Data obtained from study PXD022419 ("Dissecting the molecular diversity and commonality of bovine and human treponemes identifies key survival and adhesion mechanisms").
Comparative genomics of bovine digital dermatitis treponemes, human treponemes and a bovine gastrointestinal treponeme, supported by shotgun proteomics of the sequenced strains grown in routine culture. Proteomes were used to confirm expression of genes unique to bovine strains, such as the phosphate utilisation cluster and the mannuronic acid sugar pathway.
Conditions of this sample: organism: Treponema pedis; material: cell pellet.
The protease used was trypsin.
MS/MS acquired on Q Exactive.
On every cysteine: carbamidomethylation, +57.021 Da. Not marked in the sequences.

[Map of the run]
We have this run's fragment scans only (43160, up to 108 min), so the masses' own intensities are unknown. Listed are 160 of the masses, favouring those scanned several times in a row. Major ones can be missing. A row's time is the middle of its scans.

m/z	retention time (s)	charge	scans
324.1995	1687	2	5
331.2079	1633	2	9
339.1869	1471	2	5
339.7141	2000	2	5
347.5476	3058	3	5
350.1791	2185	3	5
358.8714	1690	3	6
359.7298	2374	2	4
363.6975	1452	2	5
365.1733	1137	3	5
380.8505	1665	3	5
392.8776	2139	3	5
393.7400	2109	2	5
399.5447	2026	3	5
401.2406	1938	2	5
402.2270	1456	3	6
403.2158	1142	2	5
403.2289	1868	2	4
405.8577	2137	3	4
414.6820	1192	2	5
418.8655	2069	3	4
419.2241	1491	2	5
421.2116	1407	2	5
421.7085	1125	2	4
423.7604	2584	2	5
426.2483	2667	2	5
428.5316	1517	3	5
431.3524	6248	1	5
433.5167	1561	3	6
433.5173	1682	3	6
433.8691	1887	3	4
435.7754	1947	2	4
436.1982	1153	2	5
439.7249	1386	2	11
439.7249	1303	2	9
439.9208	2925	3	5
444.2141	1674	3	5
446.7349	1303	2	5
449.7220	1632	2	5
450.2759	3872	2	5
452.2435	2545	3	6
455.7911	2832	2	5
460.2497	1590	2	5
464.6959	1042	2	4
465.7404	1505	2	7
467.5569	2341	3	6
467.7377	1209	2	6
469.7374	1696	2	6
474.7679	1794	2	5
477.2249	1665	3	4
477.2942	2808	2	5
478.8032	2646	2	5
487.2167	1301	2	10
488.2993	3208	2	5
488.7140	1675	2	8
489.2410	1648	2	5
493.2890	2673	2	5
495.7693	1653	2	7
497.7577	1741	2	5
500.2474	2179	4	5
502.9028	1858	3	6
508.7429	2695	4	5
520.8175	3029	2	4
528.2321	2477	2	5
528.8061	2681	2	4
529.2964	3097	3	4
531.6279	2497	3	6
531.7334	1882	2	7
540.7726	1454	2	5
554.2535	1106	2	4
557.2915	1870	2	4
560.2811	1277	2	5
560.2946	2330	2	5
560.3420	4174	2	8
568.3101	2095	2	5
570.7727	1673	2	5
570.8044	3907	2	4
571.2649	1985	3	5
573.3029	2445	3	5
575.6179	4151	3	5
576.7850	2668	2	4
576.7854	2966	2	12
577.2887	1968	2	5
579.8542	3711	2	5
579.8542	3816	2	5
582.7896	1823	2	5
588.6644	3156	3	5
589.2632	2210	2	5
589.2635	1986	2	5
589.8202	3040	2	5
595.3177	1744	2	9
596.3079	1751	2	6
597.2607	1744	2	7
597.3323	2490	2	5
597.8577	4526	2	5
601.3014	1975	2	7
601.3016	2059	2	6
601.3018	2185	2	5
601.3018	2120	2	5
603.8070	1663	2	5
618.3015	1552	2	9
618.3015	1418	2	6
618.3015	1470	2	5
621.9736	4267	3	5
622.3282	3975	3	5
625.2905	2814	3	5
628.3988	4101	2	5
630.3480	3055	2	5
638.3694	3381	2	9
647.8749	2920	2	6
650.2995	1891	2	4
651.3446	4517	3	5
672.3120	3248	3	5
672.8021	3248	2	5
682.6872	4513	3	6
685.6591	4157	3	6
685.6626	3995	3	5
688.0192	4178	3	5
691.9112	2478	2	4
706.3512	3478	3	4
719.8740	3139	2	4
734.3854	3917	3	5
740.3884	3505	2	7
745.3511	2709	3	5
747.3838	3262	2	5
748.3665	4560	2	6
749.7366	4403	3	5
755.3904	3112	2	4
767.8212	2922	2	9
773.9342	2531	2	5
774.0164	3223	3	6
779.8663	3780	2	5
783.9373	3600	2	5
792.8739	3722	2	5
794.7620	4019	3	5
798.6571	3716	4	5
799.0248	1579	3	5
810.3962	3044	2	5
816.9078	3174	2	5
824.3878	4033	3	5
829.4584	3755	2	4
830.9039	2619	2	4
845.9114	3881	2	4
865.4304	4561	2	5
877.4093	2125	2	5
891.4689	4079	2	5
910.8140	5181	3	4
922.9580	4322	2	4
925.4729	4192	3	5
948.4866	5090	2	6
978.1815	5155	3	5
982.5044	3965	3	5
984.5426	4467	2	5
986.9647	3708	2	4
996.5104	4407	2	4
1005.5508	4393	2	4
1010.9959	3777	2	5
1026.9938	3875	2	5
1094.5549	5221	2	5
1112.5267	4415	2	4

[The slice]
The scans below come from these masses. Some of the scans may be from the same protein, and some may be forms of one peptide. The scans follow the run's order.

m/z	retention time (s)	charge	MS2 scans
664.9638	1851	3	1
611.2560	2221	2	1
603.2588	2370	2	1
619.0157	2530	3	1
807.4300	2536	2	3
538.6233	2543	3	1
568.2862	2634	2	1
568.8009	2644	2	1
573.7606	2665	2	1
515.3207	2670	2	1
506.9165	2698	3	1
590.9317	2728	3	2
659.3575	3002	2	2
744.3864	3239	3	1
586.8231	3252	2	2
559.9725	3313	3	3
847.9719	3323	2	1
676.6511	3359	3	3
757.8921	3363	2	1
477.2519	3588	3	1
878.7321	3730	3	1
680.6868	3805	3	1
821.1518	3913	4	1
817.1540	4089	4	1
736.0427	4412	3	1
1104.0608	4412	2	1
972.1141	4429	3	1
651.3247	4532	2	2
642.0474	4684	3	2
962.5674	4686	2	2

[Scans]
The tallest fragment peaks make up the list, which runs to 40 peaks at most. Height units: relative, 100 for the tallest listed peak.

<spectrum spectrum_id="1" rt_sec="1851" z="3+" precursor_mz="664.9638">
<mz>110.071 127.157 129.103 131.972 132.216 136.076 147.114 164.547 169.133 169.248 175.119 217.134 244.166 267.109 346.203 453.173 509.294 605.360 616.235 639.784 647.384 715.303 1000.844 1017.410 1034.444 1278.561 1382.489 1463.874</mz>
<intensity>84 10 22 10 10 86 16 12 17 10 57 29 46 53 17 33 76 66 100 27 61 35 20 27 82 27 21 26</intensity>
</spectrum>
Rank 1: HEGEYVPFGNDNDKTDR
Confidence: fairly high
From: Formate acetyltransferase (TPE_1458, S5ZZY6, Treponema pedis)
Peaks accounted for: b5 at 616.235, immonium Y at 136.076, immonium H at 110.071, y9 at 1034.444, y1 at 175.119, b2 at 267.109, b6 at 715.303, b4 at 453.173, y11(2+) at 639.784, y9-NH3 at 1017.410, y11 at 1278.561

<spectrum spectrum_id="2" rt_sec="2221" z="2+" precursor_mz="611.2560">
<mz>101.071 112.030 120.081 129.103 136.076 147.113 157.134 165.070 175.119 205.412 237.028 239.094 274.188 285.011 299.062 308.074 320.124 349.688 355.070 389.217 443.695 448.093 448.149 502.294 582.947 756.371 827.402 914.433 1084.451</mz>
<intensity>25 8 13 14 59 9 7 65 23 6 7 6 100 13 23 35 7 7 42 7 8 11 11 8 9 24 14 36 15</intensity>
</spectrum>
Rank 1: M[Oxidation]CSAYGFDVR
Confidence: high
From: Formate acetyltransferase (TPE_1458, S5ZZY6, Treponema pedis)
Peaks accounted for: y2 at 274.188, immonium Y at 136.076, y8 at 914.433, b2 at 308.074, y6 at 756.371, y1 at 175.119, y7 at 827.402, immonium F at 120.081, int GFD at 320.124, y3 at 389.217

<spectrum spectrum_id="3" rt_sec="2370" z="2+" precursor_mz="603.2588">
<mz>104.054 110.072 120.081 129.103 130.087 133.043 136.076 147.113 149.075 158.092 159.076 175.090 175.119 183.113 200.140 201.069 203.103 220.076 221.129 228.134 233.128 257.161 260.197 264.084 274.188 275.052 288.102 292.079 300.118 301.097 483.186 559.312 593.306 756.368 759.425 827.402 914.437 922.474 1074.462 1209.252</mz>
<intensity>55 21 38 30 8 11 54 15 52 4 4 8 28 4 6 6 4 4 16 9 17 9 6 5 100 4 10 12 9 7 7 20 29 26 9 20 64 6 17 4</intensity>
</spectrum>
Against scan 2, this peptide measures about 15.99 Da lighter. The peaks in common include scan 2's y1, y2, y6, y7 and y8. Shifted by that mass: that scan's b2 to 292.079.
Rank 1: MCSAYGFDVR
Confidence: high
From: Formate acetyltransferase (TPE_1458, S5ZZY6, Treponema pedis)
Peaks accounted for: y2 at 274.188, y8 at 914.437, immonium M at 104.054, immonium Y at 136.076, immonium F at 120.081, y5 at 593.306, y1 at 175.119, y6 at 756.368, y7 at 827.402, y9 at 1074.462, b2 at 292.079, immonium C(cam) at 133.043, y2-NH3 at 257.161, int YGFD at 483.186, a2 at 264.084, y1-NH3 at 158.092, int SA at 159.076

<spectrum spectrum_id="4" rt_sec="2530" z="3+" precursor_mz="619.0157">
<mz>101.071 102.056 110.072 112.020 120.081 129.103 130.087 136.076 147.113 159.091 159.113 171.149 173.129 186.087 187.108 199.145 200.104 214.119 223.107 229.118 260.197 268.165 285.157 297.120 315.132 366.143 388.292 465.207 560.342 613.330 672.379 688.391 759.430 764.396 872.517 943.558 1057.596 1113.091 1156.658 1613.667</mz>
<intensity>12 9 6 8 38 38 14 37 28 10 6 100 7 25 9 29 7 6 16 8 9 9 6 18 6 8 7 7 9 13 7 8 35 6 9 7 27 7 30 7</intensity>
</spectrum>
Rank 1: VVEGQSVVNAIAQGDKIK
Confidence: high
From: peptidylprolyl isomerase (TPE_2774, S6A5C3, Treponema pedis)
Peaks accounted for: a2 at 171.149, y1-H2O at 129.103, y7 at 759.430, y11 at 1156.658, b2 at 199.145, y1 at 147.113, y10 at 1057.596, int GQ at 186.087, int EGQ-H2O at 297.120, y1-NH3 at 130.087, precursor-NH3(3+) at 613.330, immonium Q at 101.071, y5 at 560.342, y8 at 872.517, immonium E at 102.056, int SV at 187.108, y2 at 260.197, int VE at 229.118, y6 at 688.391, y9 at 943.558, y3 at 388.292, int AQ at 200.104, int VNA at 285.157, int SV-CO at 159.113, int VN at 214.119, int EGQ at 315.132

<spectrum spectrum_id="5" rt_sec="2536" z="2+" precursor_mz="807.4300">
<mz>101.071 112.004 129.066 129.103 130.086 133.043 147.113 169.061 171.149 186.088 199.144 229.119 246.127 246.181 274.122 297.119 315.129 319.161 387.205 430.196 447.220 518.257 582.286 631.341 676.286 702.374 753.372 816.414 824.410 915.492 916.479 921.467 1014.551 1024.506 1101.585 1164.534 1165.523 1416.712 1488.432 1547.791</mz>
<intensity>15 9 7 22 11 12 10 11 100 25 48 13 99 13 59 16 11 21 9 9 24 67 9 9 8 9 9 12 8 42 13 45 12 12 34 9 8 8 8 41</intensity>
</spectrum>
Compared with scan 4, the neutral mass is about 241.18 Da lighter. Recurring here: that scan's b2 and y1. Moved by the same mass: that scan's y5 to 319.161 (y3 here), y6 to 447.220 (y4 here), y7 to 518.257 (y5 here), y8 to 631.341 (y6 here), y9 to 702.374 (y7 here).
Rank 1: VVEGQSVVNAIAQGDK
Confidence: high
From: peptidylprolyl isomerase (TPE_2774, S6A5C3, Treponema pedis)
Peaks accounted for: a2 at 171.149, y5 at 518.257, b2 at 199.144, y9 at 915.492, y11 at 1101.585, int GQ at 186.088, y4 at 447.220, y1-H2O at 129.103, y3 at 319.161, int EGQ-H2O at 297.119, immonium Q at 101.071, int VE at 229.119, y10 at 1014.551, y8 at 816.414, int EGQ at 315.129, y1-NH3 at 130.086, y1 at 147.113, y4-NH3 at 430.196, y6 at 631.341, y7 at 702.374, b6-H2O at 582.286

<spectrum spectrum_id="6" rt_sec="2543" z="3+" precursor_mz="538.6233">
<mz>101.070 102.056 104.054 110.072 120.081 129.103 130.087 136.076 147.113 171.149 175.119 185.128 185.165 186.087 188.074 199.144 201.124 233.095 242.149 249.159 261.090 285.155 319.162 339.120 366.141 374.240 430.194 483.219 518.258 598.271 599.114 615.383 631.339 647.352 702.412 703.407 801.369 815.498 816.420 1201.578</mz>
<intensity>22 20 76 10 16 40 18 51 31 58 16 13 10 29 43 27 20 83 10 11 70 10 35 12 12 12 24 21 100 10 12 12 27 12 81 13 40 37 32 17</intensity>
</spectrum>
The same neutral mass as scan 5, in a different charge state and at about the same time. Shared peaks include that scan's b2, y1, y3, y5, y6 and y8.
Rank 1: VVEGQSVVNAIAQGDK
Confidence: fairly high
From: peptidylprolyl isomerase (TPE_2774, S6A5C3, Treponema pedis)
Peaks accounted for: y5 at 518.258, a2 at 171.149, y1-H2O at 129.103, y3 at 319.162, y8 at 816.420, y1 at 147.113, y6 at 631.339, b2 at 199.144, y4-NH3 at 430.194, immonium Q at 101.070, immonium E at 102.056, y1-NH3 at 130.087, int VNA at 285.155

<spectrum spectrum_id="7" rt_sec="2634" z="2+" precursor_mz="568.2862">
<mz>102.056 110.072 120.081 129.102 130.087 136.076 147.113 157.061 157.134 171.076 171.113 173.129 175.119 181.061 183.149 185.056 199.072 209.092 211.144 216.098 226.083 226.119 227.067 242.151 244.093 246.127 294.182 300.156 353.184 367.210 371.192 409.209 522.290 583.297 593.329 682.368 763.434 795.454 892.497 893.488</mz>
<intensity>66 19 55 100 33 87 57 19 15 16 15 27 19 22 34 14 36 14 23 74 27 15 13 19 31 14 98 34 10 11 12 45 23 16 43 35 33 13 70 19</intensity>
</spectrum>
Rank 1: NEEGLAIDFK
Confidence: high
From: Formate acetyltransferase (TPE_1458, S5ZZY6, Treponema pedis)
Peaks accounted for: y1-H2O at 129.102, y2 at 294.182, a2 at 216.098, immonium E at 102.056, y1 at 147.113, immonium F at 120.081, y3 at 409.209, y5 at 593.329, int EGL at 300.156, y1-NH3 at 130.087, y7 at 763.434, b2 at 244.093, b2-H2O at 226.083, y4 at 522.290, int GLA at 242.151, int GL at 171.113, b2-NH3 at 227.067, int EGLA at 371.192
Likely also present: DKPLVFFNR/2 at m/z 568.32, with y1 at 175.119, y4 at 583.297, y5 at 682.368, y6 at 795.454, y7 at 892.497

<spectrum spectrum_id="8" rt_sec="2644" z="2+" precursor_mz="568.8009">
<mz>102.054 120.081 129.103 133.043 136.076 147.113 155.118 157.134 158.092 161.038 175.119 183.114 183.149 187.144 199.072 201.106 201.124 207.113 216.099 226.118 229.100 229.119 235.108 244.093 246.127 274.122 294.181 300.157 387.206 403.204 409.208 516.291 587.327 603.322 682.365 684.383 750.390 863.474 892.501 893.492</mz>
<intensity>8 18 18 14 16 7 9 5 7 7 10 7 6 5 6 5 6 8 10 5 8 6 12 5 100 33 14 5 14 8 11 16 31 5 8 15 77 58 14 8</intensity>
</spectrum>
Rank 1: CLLYAINGGR
Confidence: high
From: Formate acetyltransferase (TPE_1458, S5ZZY6, Treponema pedis)
Peaks accounted for: a2 at 246.127, y7 at 750.390, y8 at 863.474, b2 at 274.122, y6 at 587.327, y5 at 516.291, immonium Y at 136.076, a1 at 133.043, b3 at 387.206, int YA at 235.108, y1 at 175.119, int YA-CO at 207.113, y4 at 403.204, y1-NH3 at 158.092

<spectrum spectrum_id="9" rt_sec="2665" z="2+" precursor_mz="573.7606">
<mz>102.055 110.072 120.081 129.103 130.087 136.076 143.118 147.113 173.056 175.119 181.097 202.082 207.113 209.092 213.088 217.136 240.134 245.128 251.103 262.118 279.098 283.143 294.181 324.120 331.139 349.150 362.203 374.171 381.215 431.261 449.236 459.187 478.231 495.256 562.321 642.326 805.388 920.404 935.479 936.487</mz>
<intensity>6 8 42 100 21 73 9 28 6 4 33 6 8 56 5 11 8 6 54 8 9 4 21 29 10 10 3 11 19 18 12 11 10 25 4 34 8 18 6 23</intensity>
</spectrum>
Rank 1: EPDYFNSFK
Confidence: high
From: Formate acetyltransferase (TPE_1458, S5ZZY6, Treponema pedis)
Peaks accounted for: y1-H2O at 129.103, immonium Y at 136.076, b2-H2O at 209.092, int DY-CO at 251.103, immonium F at 120.081, y5 at 642.326, b3-H2O at 324.120, y1 at 147.113, y4 at 495.256, y1-NH3 at 130.087, y2 at 294.181, y3 at 381.215, y4-NH3 at 478.231, int FNS at 349.150, int FNS-H2O at 331.139, int DY at 279.098, int FN at 262.118, y6 at 805.388, int NS at 202.082, a1 at 102.055, int PD at 213.088

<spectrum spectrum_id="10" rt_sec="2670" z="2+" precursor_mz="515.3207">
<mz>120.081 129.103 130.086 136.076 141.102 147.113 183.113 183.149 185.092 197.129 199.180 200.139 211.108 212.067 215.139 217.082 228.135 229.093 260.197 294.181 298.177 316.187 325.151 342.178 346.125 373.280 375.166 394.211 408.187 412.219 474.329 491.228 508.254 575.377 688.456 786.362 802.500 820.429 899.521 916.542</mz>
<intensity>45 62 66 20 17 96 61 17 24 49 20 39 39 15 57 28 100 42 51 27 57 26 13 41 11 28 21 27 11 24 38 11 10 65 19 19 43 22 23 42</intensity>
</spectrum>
Rank 1: INNLTTLLK
Confidence: high
From: Formate acetyltransferase (TPE_1458, S5ZZY6, Treponema pedis)
Peaks accounted for: b2 at 228.135, y1 at 147.113, y1-NH3 at 130.086, y5 at 575.377, y1-H2O at 129.103, int LTT-H2O at 298.177, int LT at 215.139, y2 at 260.197, int LT-H2O at 197.129, y7 at 802.500, y8 at 916.542, int NN at 229.093, b3 at 342.178, b2-NH3 at 211.108, a2 at 200.139, y4 at 474.329, y3 at 373.280, int LTT at 316.187, y8-NH3 at 899.521, y6 at 688.456, b3-NH3 at 325.151

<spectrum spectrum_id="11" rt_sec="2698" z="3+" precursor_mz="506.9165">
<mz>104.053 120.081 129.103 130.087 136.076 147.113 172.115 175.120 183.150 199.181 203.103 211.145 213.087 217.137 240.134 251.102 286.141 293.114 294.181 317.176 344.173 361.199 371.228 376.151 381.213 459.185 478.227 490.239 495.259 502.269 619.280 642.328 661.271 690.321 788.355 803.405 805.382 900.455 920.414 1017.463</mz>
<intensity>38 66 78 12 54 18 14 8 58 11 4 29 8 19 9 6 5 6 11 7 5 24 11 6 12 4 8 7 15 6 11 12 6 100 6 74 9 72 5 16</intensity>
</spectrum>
Compared with scan 9, this peptide measures about 372.22 Da heavier. The peaks in common include that scan's y1, y2, y3, y4, y5 and y6.
Rank 1: MLKEPDYFNSFK
Confidence: high
From: Formate acetyltransferase (TPE_1458, S5ZZY6, Treponema pedis)
Peaks accounted for: y1-H2O at 129.103, immonium F at 120.081, immonium Y at 136.076, immonium M at 104.053, a2 at 217.137, y1 at 147.113, y8 at 1017.463, y4 at 495.259, y3 at 381.213, y5 at 642.328, y1-NH3 at 130.087, int LKE at 371.228, y2 at 294.181, y6 at 805.382, y4-NH3 at 478.227, y6-NH3 at 788.355, b4 at 502.269, int PDY at 376.151, y7 at 920.414

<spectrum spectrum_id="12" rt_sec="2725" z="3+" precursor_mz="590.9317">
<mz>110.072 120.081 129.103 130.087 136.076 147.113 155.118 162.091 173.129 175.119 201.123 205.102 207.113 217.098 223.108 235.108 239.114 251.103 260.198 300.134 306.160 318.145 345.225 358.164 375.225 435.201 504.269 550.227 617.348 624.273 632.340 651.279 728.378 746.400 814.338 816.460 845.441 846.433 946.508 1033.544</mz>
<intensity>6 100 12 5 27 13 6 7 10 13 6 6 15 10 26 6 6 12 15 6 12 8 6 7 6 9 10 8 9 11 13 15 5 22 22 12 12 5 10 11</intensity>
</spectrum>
Rank 1: THNDGVFSVYTDEMR
Confidence: high
From: Formate acetyltransferase (TPE_1458, S5ZZY6, Treponema pedis)
Peaks accounted for: immonium F at 120.081, immonium Y at 136.076, y6 at 814.338, y5 at 651.279, y1 at 175.119, y2 at 306.160, b6 at 624.273, y3 at 435.201, y4 at 550.227, b2 at 239.114, immonium H at 110.072
Likely also present: FSTVEIEDLK/2 at m/z 590.81, with y1 at 147.113, b2 at 235.108, y2 at 260.198, y3 at 375.225, y4 at 504.269, y5 at 617.348, y8 at 946.508, y9 at 1033.544

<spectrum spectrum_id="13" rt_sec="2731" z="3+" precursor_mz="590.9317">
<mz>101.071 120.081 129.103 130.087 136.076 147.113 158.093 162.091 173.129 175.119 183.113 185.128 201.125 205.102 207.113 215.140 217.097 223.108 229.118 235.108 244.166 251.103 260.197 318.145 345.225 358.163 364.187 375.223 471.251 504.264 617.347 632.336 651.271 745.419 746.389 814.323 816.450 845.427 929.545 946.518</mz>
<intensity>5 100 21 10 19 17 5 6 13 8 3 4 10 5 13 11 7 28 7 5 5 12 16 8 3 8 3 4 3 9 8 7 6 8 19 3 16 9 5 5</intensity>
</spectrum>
Rank 1: THNDGVFSVYTDEMR
Confidence: low
From: Formate acetyltransferase (TPE_1458, S5ZZY6, Treponema pedis), if the peptide is right
Peaks accounted for: immonium F at 120.081, immonium Y at 136.076, y1 at 175.119, y5 at 651.271, y1-NH3 at 158.093, int VYT at 364.187
Likely also present: FSTVEIEDLK/2 at m/z 590.81, with y1 at 147.113, b2 at 235.108, y2 at 260.197, y3 at 375.223, y4 at 504.264, y5 at 617.347, y6 at 746.389

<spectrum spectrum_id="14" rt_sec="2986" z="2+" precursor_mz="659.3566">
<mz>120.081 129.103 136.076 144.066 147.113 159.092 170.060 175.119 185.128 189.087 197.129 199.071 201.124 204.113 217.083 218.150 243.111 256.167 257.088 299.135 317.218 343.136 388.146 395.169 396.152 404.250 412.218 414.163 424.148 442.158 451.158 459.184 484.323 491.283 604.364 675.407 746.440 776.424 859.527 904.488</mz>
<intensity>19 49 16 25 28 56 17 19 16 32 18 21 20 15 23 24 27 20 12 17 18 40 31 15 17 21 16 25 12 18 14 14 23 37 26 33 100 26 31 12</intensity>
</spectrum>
Rank 1: DTNGAIAALSSVAK
Confidence: high
From: Formate acetyltransferase (TPE_1458, S5ZZY6, Treponema pedis)
Peaks accounted for: y8 at 746.440, y1-H2O at 129.103, y5 at 491.283, y7 at 675.407, a2 at 189.087, b4 at 388.146, y9 at 859.527, y1 at 147.113, y6 at 604.364, y2 at 218.150, b2 at 217.083, y4 at 404.250, b2-H2O at 199.071, y2-NH3 at 201.124, int AIA at 256.167, b5-NH3 at 442.158, y3 at 317.218, int AI at 185.128, b5 at 459.184

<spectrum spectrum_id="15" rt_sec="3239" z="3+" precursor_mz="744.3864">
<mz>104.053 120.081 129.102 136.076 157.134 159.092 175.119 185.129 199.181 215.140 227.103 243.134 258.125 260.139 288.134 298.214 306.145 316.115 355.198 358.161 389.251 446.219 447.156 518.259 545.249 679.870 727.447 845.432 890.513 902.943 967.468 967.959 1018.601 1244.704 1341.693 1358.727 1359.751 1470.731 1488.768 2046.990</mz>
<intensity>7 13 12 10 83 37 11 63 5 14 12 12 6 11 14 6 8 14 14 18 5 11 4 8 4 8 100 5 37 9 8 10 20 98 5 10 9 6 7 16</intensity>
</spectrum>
Rank 1: ALLEDAMENPEKYPQLTIR
Confidence: high
From: Formate acetyltransferase (TPE_1458, S5ZZY6, Treponema pedis)
Peaks accounted for: y6 at 727.447, y10 at 1244.704, a2 at 157.134, b2 at 185.129, y7 at 890.513, y8 at 1018.601, int LED at 358.161, y17 at 2046.990, int EDA at 316.115, int PEK at 355.198, int LT at 215.140, int PE at 227.103, int LE at 243.134, y1 at 175.119, immonium Y at 136.076, y11 at 1358.727, y15(2+) at 902.943, y11(2+) at 679.870, int PEKY at 518.259, y16(2+) at 967.468, immonium M at 104.053, b3 at 298.214, y12-NH3 at 1470.731, y3 at 389.251, y14(2+) at 845.432, y11-NH3 at 1341.693, int EDAM at 447.156

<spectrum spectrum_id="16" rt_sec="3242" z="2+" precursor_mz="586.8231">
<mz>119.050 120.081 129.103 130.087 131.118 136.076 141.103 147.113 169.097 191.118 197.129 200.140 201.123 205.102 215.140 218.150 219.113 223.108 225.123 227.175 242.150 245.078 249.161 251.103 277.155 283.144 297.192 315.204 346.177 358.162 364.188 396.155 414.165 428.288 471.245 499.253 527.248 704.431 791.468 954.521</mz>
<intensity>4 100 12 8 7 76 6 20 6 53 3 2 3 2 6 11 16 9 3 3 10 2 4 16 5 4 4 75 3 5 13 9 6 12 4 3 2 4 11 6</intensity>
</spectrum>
Rank 1: AFYSYLLPAK
Confidence: high
From: peptidylprolyl isomerase (TPE_2774, S6A5C3, Treponema pedis)
Peaks accounted for: immonium F at 120.081, immonium Y at 136.076, y3 at 315.204, a2 at 191.118, y1 at 147.113, int YS at 251.103, b2 at 219.113, int SYL at 364.188, y1-H2O at 129.103, y4 at 428.288, y2 at 218.150, y7 at 791.468, int YSY-H2O at 396.155, int YS-CO at 223.108, y1-NH3 at 130.087, int PA at 169.097, int YSY at 414.165, int PA-CO at 141.103, int YL at 277.155, y6 at 704.431, int YL-CO at 249.161, y3-H2O at 297.192, y2-NH3 at 201.123, int SYL-H2O at 346.177, int LL at 227.175, int YSYL at 527.248, y2-H2O at 200.140

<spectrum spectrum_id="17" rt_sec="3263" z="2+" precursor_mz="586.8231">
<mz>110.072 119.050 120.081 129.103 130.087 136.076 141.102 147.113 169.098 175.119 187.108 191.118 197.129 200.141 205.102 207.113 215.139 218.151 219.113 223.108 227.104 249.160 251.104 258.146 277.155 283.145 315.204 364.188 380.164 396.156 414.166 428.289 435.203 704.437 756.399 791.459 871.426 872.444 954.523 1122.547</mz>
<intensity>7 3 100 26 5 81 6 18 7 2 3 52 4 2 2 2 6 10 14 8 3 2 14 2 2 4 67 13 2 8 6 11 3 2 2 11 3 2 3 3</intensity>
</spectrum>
The same precursor as scan 16 and at about the same time. The peaks in common include that scan's b2, y1, y2, y3, y4, y6 and y7.
Rank 1: AFYSYLLPAK
Confidence: high
From: peptidylprolyl isomerase (TPE_2774, S6A5C3, Treponema pedis)
Peaks accounted for: immonium F at 120.081, immonium Y at 136.076, y3 at 315.204, a2 at 191.118, y1-H2O at 129.103, y1 at 147.113, int YS at 251.104, b2 at 219.113, int SYL at 364.188, y7 at 791.459, y4 at 428.289, y2 at 218.151, int YSY-H2O at 396.156, int YS-CO at 223.108, int PA at 169.098, int YSY at 414.166, int PA-CO at 141.102, y1-NH3 at 130.087, y8 at 954.523, y2-H2O at 200.141, y6 at 704.437, int YL-CO at 249.160, int YL at 277.155

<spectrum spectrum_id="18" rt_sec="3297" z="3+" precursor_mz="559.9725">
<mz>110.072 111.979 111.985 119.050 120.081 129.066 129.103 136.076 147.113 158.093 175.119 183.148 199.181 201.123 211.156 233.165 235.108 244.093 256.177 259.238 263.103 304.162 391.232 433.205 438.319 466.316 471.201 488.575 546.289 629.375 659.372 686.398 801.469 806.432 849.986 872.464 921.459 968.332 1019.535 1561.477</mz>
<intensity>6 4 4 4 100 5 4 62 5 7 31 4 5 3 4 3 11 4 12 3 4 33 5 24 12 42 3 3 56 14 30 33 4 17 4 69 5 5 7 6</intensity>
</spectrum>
Rank 1: RVPLYGADFLIEER
Confidence: high
From: Formate acetyltransferase (TPE_1458, S5ZZY6, Treponema pedis)
Peaks accounted for: immonium F at 120.081, b8 at 872.464, immonium Y at 136.076, y4 at 546.289, b4 at 466.316, b6 at 686.398, y2 at 304.162, y1 at 175.119, y5 at 659.372, y3 at 433.205, b5 at 629.375, b2 at 256.177, a4 at 438.319, int DF-CO at 235.108, y1-NH3 at 158.093, b9 at 1019.535, int GA at 129.066, int GAD at 244.093, int DF at 263.103

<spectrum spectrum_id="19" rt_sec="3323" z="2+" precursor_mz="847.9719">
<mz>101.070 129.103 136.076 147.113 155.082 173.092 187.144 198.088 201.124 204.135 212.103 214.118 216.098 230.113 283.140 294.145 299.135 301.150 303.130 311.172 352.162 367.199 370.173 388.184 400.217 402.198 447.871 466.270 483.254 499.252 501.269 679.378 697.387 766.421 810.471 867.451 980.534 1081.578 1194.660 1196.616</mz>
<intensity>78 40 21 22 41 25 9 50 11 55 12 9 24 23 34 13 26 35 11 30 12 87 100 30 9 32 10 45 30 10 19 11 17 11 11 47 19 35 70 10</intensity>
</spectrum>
Rank 1: ATQSILTITSNVVYGK
Confidence: high
From: Formate acetyltransferase (TPE_1458, S5ZZY6, Treponema pedis)
Peaks accounted for: b4-H2O at 370.173, y3 at 367.199, immonium Q at 101.070, y11 at 1194.660, y2 at 204.135, int QS-H2O at 198.088, y8 at 867.451, y4 at 466.270, b2-H2O at 155.082, y1-H2O at 129.103, b3 at 301.150, y10 at 1081.578, b3-H2O at 283.140, int TSNV at 402.198, b5-H2O at 483.254, b4 at 388.184, b2 at 173.092, int QS at 216.098, int TQ at 230.113, y1 at 147.113, immonium Y at 136.076, y9 at 980.534, b5 at 501.269, b7-H2O at 697.387, int TQ-H2O at 212.103, y7 at 766.421, int SI at 201.124, b8-H2O at 810.471, y6 at 679.378, int TSN at 303.130, int NV at 214.118, int SNVV at 400.217

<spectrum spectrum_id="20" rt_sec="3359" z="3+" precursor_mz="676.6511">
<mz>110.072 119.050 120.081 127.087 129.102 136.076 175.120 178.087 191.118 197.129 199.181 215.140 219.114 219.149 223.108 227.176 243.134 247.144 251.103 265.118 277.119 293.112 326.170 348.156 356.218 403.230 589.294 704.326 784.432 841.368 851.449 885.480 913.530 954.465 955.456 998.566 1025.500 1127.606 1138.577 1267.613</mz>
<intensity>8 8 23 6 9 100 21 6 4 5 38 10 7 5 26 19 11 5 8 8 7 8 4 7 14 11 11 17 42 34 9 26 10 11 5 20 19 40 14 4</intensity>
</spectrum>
Rank 1: YSYEAFELALHDADVER
Confidence: high
From: Formate acetyltransferase (TPE_1458, S5ZZY6, Treponema pedis)
Peaks accounted for: immonium Y at 136.076, y7 at 841.368, a2 at 223.108, immonium F at 120.081, y1 at 175.120, y9 at 1025.500, y6 at 704.326, y10 at 1138.577, y8 at 954.465, y5 at 589.294, y3 at 403.230, int EL at 243.134, int EL-CO at 215.140, immonium H at 110.072, b2 at 251.103, int YE-CO at 265.118, int YE at 293.112, int FE at 277.119, int EAF at 348.156, int AF at 219.114, int AF-CO at 191.118, y11 at 1267.613
Likely also present: IIEITPNGIIDR/2 at m/z 677.39, with b2 at 227.176, b3 at 356.218, y7 at 784.432, y8 at 885.480, y9 at 998.566, y10 at 1127.606

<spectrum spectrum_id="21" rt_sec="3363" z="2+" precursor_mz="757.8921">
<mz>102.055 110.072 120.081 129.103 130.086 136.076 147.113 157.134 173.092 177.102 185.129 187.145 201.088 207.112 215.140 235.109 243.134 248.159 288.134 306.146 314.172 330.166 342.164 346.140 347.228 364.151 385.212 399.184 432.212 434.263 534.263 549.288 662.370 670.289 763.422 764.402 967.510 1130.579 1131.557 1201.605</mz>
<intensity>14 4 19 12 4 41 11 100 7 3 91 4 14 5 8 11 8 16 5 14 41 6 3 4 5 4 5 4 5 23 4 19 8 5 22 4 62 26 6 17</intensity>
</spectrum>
Rank 1: ALEAYGFTLDSVTK
Confidence: high
From: Formate acetyltransferase (TPE_1458, S5ZZY6, Treponema pedis)
Peaks accounted for: a2 at 157.134, b2 at 185.129, y9 at 967.510, immonium Y at 136.076, b3 at 314.172, y10 at 1130.579, y4 at 434.263, y7 at 763.422, immonium F at 120.081, y5 at 549.288, y11 at 1201.605, y2 at 248.159, int EA at 201.088, immonium E at 102.055, int GFT at 306.146, y1-H2O at 129.103, int AY at 235.109, y1 at 147.113, int TL at 215.140, int LE at 243.134, y6 at 662.370, int EA-CO at 173.092, int TLD at 330.166, int GFT-H2O at 288.134, b4 at 385.212, int AY-CO at 207.112, y3 at 347.228, int EAY-H2O at 346.140, int EAY at 364.151, int TL-CO at 187.145, y1-NH3 at 130.086

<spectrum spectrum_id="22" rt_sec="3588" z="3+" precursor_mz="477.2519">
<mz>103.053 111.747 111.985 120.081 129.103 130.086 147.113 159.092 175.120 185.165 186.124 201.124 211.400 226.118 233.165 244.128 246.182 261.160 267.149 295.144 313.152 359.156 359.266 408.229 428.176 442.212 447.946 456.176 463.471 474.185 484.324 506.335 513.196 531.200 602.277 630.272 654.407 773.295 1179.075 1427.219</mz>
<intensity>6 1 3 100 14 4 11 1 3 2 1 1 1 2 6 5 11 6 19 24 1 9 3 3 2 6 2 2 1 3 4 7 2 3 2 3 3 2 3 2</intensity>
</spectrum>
Rank 1: KDDDGVFFFIVK
Confidence: high
From: peptidylprolyl isomerase (TPE_2774, S6A5C3, Treponema pedis)
Peaks accounted for: immonium F at 120.081, int FF at 295.144, int FF-CO at 267.149, y1-H2O at 129.103, y2 at 246.182, y1 at 147.113, b3 at 359.156, y4 at 506.335, int FI-CO at 233.165, int FFF at 442.212, int FI at 261.160, b2 at 244.128, y1-NH3 at 130.086, b5 at 531.200, b4 at 474.185, y3 at 359.266, int FFI at 408.229, b6 at 630.272, b5-H2O at 513.196, b2-H2O at 226.118, a6 at 602.277, b4-H2O at 456.176

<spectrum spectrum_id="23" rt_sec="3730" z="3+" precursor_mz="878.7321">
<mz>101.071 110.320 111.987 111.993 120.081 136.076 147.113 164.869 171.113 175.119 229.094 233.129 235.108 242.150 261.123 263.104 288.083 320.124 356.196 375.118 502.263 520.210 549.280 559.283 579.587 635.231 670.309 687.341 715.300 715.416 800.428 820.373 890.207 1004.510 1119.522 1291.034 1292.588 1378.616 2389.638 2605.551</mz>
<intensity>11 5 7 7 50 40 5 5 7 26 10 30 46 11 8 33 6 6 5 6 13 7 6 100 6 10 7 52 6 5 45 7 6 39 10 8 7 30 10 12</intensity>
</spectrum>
Rank 1: DFIQNNYTPYSGDDGFLQGPTER
Confidence: fairly high
From: Formate acetyltransferase (TPE_1458, S5ZZY6, Treponema pedis)
Peaks accounted for: y5 at 559.283, y6 at 687.341, immonium F at 120.081, a2 at 235.108, y7 at 800.428, immonium Y at 136.076, y9 at 1004.510, b2 at 263.104, int PY-CO at 233.129, y13 at 1378.616, y1 at 175.119, y4 at 502.263, immonium Q at 101.071, int IQ at 242.150, int NN at 229.094, y10 at 1119.522, int PYSGDD at 635.231, int PY at 261.123, y6-NH3 at 670.309, int DGF at 320.124, b6-NH3 at 715.300, int GDD at 288.083

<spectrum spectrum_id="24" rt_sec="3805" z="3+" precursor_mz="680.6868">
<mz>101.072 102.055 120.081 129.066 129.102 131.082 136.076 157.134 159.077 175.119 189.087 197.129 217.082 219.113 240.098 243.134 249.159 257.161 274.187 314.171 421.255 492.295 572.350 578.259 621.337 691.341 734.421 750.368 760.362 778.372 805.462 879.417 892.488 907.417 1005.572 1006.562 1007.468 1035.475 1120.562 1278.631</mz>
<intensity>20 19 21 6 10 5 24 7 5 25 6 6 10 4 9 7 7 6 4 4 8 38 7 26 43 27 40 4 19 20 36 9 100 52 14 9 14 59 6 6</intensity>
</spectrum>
Rank 1: YREEISEQISALEAFVR
Confidence: high
From: Formate acetyltransferase (TPE_1458, S5ZZY6, Treponema pedis)
Peaks accounted for: y8 at 892.488, b8 at 1035.475, b7 at 907.417, y5 at 621.337, y6 at 734.421, y4 at 492.295, y7 at 805.462, b5 at 691.341, b4 at 578.259, y1 at 175.119, immonium Y at 136.076, immonium F at 120.081, b6 at 778.372, immonium Q at 101.072, immonium E at 102.055, b6-H2O at 760.362, y9 at 1005.572, int SE at 217.082, a7 at 879.417, y3 at 421.255, int EI at 243.134, y2-NH3 at 257.161, int SE-CO at 189.087, int SA-CO at 131.082, int SA at 159.077, int ALE at 314.171, int AF at 219.113, y2 at 274.187

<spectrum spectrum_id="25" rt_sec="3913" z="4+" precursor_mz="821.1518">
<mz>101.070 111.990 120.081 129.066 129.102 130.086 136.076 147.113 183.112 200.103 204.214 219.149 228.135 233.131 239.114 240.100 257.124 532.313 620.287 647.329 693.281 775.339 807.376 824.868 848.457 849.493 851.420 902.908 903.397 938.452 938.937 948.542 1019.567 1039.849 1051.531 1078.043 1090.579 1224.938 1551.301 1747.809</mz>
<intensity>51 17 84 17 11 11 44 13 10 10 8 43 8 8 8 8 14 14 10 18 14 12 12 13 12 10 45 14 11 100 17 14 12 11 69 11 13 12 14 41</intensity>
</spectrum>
Rank 1: VFDDSDM[Oxidation]HKPLEFVAGAQQVISGFDSQAVK
Confidence: fairly high
From: peptidylprolyl isomerase (TPE_2774, S6A5C3, Treponema pedis)
Peaks accounted for: y9 at 938.452, immonium F at 120.081, y10 at 1051.531, immonium Q at 101.070, y8 at 851.420, a2 at 219.149, b15 at 1747.809, y6 at 647.329, int AG at 129.066, b16(2+) at 902.908, y5 at 532.313, int QQ at 257.124, y1 at 147.113, y1-H2O at 129.102, y1-NH3 at 130.086, int AQ at 200.103, int QV at 228.135

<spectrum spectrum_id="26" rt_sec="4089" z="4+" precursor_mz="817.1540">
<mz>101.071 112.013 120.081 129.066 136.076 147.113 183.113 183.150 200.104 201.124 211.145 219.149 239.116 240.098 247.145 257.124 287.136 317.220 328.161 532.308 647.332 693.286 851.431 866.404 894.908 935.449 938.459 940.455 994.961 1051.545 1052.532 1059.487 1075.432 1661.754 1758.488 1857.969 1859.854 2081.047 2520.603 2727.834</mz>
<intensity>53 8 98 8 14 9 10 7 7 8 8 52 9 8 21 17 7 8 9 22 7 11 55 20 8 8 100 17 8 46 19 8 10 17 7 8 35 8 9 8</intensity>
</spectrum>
Against scan 25, this peptide measures about 15.99 Da lighter. Shared peaks include that scan's y1, y5, y6, y8, y9 and y10. Shifted by that mass, divided by the ion's charge: that scan's b16(2+) to 894.908.
Rank 1: VFDDSDMHKPLEFVAGAQQVISGFDSQAVK
Confidence: fairly high
From: peptidylprolyl isomerase (TPE_2774, S6A5C3, Treponema pedis)
Peaks accounted for: y9 at 938.459, immonium F at 120.081, y8 at 851.431, immonium Q at 101.071, a2 at 219.149, y10 at 1051.545, b17 at 1859.854, y5 at 532.308, b2 at 247.145, b15(2+) at 866.404, int QQ at 257.124, int IS-H2O at 183.113, b9 at 1075.432, y1 at 147.113, int AQQ at 328.161, int AG at 129.066, int PL at 211.145, int IS at 201.124, b16(2+) at 894.908, y3 at 317.220, y6 at 647.332, int PL-CO at 183.150, int AQ at 200.104, int SQA at 287.136

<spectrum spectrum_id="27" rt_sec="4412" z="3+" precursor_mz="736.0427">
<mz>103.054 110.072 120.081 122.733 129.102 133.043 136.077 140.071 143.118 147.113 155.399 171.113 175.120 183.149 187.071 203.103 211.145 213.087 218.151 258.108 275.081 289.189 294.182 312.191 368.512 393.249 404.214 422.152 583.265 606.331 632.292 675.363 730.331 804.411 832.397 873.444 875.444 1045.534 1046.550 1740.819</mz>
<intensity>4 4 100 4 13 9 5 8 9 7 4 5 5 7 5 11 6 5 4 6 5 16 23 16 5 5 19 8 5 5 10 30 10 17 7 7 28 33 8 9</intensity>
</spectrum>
Rank 1: ETPLTVCNFVGLAEGTLDAAK
Confidence: fairly high
From: peptidylprolyl isomerase (TPE_2774, S6A5C3, Treponema pedis)
Peaks accounted for: immonium F at 120.081, y11 at 1045.534, y7 at 675.363, y9 at 875.444, int TPL-H2O at 294.182, y4 at 404.214, y8 at 804.411, y3 at 289.189, int TPL at 312.191, y1-H2O at 129.102, a2 at 203.103, int GL-CO at 143.118, immonium C(cam) at 133.043, int CNF at 422.152, y1 at 147.113, int PL-CO at 183.149, int PL at 211.145, int AEG at 258.108, b2-H2O at 213.087, int CN at 275.081, int EG at 187.071, int GL at 171.113, y2 at 218.151

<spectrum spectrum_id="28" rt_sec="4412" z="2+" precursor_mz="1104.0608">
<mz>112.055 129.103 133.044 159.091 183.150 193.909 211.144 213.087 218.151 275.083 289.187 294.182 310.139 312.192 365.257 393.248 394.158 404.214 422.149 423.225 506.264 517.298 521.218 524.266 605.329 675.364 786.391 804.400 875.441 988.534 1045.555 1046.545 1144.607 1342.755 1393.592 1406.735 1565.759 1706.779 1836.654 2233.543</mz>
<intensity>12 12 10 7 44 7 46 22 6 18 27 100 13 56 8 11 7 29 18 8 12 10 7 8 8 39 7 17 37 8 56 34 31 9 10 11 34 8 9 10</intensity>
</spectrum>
Rank 1: ETPLTVCNFVGLAEGTLDAAK with an M+1 precursor
Confidence: high
From: peptidylprolyl isomerase (TPE_2774, S6A5C3, Treponema pedis)
Peaks accounted for: int TPL-H2O at 294.182, int TPL at 312.192, y11 at 1045.555, int PL at 211.144, int PL-CO at 183.150, y7 at 675.364, y9 at 875.441, y15 at 1565.759, y12 at 1144.607, y4 at 404.214, y3 at 289.187, b2-H2O at 213.087, int CN at 275.083, int CNF at 422.149, y8 at 804.400, b3-H2O at 310.139, y1-H2O at 129.103, immonium C(cam) at 133.044, y5 at 517.298, b5-H2O at 524.266, y10 at 988.534, b4-H2O at 423.225, y8-H2O at 786.391, int VCNF at 521.218, y2 at 218.151

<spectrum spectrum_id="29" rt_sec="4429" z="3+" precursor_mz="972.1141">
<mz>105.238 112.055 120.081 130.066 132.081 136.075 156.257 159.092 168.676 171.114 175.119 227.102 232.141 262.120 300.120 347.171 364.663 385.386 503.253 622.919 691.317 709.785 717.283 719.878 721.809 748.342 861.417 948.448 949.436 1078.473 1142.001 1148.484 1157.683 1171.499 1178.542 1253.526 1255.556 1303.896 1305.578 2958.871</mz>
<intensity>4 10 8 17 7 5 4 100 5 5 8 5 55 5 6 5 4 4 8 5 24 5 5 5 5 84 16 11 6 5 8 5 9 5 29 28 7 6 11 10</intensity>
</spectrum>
Rank 1: TPEYNELFSGDPTWVTESIGGMGVDGR
Confidence: fairly high
From: Formate acetyltransferase (TPE_1458, S5ZZY6, Treponema pedis)
Peaks accounted for: immonium W at 159.092, y8 at 748.342, y2 at 232.141, y12 at 1178.542, b11 at 1253.526, y7 at 691.317, y9 at 861.417, y10 at 948.448, immonium F at 120.081, y5 at 503.253, y1 at 175.119, int PE at 227.102, immonium Y at 136.075, y3 at 347.171, b6-NH3 at 717.283, a2 at 171.114

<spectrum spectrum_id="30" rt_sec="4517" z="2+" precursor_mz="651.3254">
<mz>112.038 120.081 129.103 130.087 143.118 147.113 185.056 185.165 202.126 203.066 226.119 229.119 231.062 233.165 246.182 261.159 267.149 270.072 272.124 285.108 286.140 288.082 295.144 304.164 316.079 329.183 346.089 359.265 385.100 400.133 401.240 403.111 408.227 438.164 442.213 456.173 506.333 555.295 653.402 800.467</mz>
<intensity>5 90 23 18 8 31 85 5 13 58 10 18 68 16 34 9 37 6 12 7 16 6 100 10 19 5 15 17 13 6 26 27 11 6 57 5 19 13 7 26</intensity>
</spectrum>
Against scan 22, this peptide measures about 128.10 Da lighter. The peaks in common include that scan's y1, y2, y3 and y4. Shifted by that mass: that scan's b3 to 231.062 (b2 here), b4 to 346.089 (b3 here), b5 to 403.111 (b4 here).
Rank 1: DDDGVFFFIVK
Confidence: high
From: peptidylprolyl isomerase (TPE_2774, S6A5C3, Treponema pedis)
Peaks accounted for: int FF at 295.144, immonium F at 120.081, b2 at 231.062, a2 at 203.066, int FFF at 442.213, int FF-CO at 267.149, y2 at 246.182, y1 at 147.113, b4 at 403.111, y6 at 800.467, y1-H2O at 129.103, y4 at 506.333, y1-NH3 at 130.087, y3 at 359.265, int FI-CO at 233.165, b3 at 346.089, b4-H2O at 385.100, int FFFI at 555.295, int DGV at 272.124, int FFI at 408.227, int GVF at 304.164, int FI at 261.159, y5 at 653.402, int DDG at 288.082

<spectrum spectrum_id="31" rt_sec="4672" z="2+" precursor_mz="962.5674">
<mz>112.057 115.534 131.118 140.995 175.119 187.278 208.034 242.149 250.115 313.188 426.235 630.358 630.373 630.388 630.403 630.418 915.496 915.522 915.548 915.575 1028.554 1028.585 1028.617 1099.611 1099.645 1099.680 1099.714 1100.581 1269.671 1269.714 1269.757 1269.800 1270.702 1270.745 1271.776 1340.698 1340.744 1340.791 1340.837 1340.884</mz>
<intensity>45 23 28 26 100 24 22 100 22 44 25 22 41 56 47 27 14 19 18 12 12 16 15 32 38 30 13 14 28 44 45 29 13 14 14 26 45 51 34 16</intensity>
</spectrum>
Rank 1: IQATGIAGLAIVADSLAAIR
Confidence: fairly high
From: Formate acetyltransferase (TPE_1458, S5ZZY6, Treponema pedis)
Peaks accounted for: y1 at 175.119, b2 at 242.149, y6 at 630.388, y14 at 1340.791, y13 at 1269.757, b3 at 313.188, y11 at 1099.645, y9 at 915.522, y10 at 1028.617

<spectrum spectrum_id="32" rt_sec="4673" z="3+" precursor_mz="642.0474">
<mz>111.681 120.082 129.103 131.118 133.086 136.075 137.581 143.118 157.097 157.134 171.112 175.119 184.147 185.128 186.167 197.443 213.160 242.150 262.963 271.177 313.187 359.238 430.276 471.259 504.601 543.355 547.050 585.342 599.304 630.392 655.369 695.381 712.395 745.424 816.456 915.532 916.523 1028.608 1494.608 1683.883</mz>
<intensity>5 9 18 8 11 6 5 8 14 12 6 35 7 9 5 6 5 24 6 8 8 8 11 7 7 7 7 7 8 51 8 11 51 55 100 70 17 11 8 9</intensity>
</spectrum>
Same neutral mass as scan 31, in a different charge state and at about the same time. The peaks in common include that scan's b2, b3, y1, y6, y9 and y10.
Rank 1: IQATGIAGLAIVADSLAAIR
Confidence: high
From: Formate acetyltransferase (TPE_1458, S5ZZY6, Treponema pedis)
Peaks accounted for: y8 at 816.456, y9 at 915.532, y7 at 745.424, y6 at 630.392, b8 at 712.395, y1 at 175.119, b2 at 242.150, int IA-CO at 157.134, y4 at 430.276, y10 at 1028.608, b8-NH3 at 695.381, int IA at 185.128, int GI-CO at 143.118, b7 at 655.369, b3 at 313.187, y2-NH3 at 271.177, y3 at 359.238, y5 at 543.355, b5 at 471.259, int GI at 171.112, int IV at 213.160

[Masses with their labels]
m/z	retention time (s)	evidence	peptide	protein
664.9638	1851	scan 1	HEGEYVPFGNDNDKTDR	Formate acetyltransferase (S5ZZY6)
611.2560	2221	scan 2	M[Oxidation]CSAYGFDVR	Formate acetyltransferase (S5ZZY6)
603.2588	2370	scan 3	MCSAYGFDVR	Formate acetyltransferase (S5ZZY6)
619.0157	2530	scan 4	VVEGQSVVNAIAQGDKIK	peptidylprolyl isomerase (S6A5C3)
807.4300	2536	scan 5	VVEGQSVVNAIAQGDK	peptidylprolyl isomerase (S6A5C3)
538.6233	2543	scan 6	VVEGQSVVNAIAQGDK	peptidylprolyl isomerase (S6A5C3)
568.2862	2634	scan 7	NEEGLAIDFK	Formate acetyltransferase (S5ZZY6)
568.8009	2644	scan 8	CLLYAINGGR	Formate acetyltransferase (S5ZZY6)
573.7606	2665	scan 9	EPDYFNSFK	Formate acetyltransferase (S5ZZY6)
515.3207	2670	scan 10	INNLTTLLK	Formate acetyltransferase (S5ZZY6)
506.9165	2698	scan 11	MLKEPDYFNSFK	Formate acetyltransferase (S5ZZY6)
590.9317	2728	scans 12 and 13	THNDGVFSVYTDEMR	Formate acetyltransferase (S5ZZY6)
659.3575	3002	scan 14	DTNGAIAALSSVAK	Formate acetyltransferase (S5ZZY6)
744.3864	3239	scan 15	ALLEDAMENPEKYPQLTIR	Formate acetyltransferase (S5ZZY6)
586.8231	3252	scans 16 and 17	AFYSYLLPAK	peptidylprolyl isomerase (S6A5C3)
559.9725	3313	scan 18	RVPLYGADFLIEER	Formate acetyltransferase (S5ZZY6)
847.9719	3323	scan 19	ATQSILTITSNVVYGK	Formate acetyltransferase (S5ZZY6)
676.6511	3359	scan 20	YSYEAFELALHDADVER	Formate acetyltransferase (S5ZZY6)
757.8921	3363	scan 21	ALEAYGFTLDSVTK	Formate acetyltransferase (S5ZZY6)
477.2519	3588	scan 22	KDDDGVFFFIVK	peptidylprolyl isomerase (S6A5C3)
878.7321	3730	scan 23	DFIQNNYTPYSGDDGFLQGPTER	Formate acetyltransferase (S5ZZY6)
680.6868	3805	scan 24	YREEISEQISALEAFVR	Formate acetyltransferase (S5ZZY6)
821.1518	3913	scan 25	VFDDSDM[Oxidation]HKPLEFVAGAQQVISGFDSQAVK	peptidylprolyl isomerase (S6A5C3)
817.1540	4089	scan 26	VFDDSDMHKPLEFVAGAQQVISGFDSQAVK	peptidylprolyl isomerase (S6A5C3)
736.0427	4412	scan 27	ETPLTVCNFVGLAEGTLDAAK	peptidylprolyl isomerase (S6A5C3)
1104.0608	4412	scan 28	ETPLTVCNFVGLAEGTLDAAK with an M+1 precursor	peptidylprolyl isomerase (S6A5C3)
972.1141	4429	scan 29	TPEYNELFSGDPTWVTESIGGMGVDGR	Formate acetyltransferase (S5ZZY6)
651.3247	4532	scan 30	DDDGVFFFIVK	peptidylprolyl isomerase (S6A5C3)
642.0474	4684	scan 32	IQATGIAGLAIVADSLAAIR	Formate acetyltransferase (S5ZZY6)
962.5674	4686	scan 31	IQATGIAGLAIVADSLAAIR	Formate acetyltransferase (S5ZZY6)

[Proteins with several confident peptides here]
- Scans 1, 2, 3, 7, 8, 9, 10, 11, 12, 14, 15, 18, 19, 20, 21, 23, 24, 29, 31 and 32: 18 peptides of Formate acetyltransferase (TPE_1458, S5ZZY6, Treponema pedis). These scans cover residues 12-23, 35-57, 128-141, 150-164, 190-203, 222-248, 323-349, 443-452, 506-542, 551-577, 601-616, 642-655, 684-692 and 711-729 of its 757 residues. Scan 13 may belong here too.
- Scans 4, 5, 6, 16, 17, 22, 25, 26, 27, 28 and 30: 7 peptides of peptidylprolyl isomerase (TPE_2774, S6A5C3, Treponema pedis). These scans cover residues 70-90, 176-193, 213-222, 249-260 and 287-316 of its 358 residues.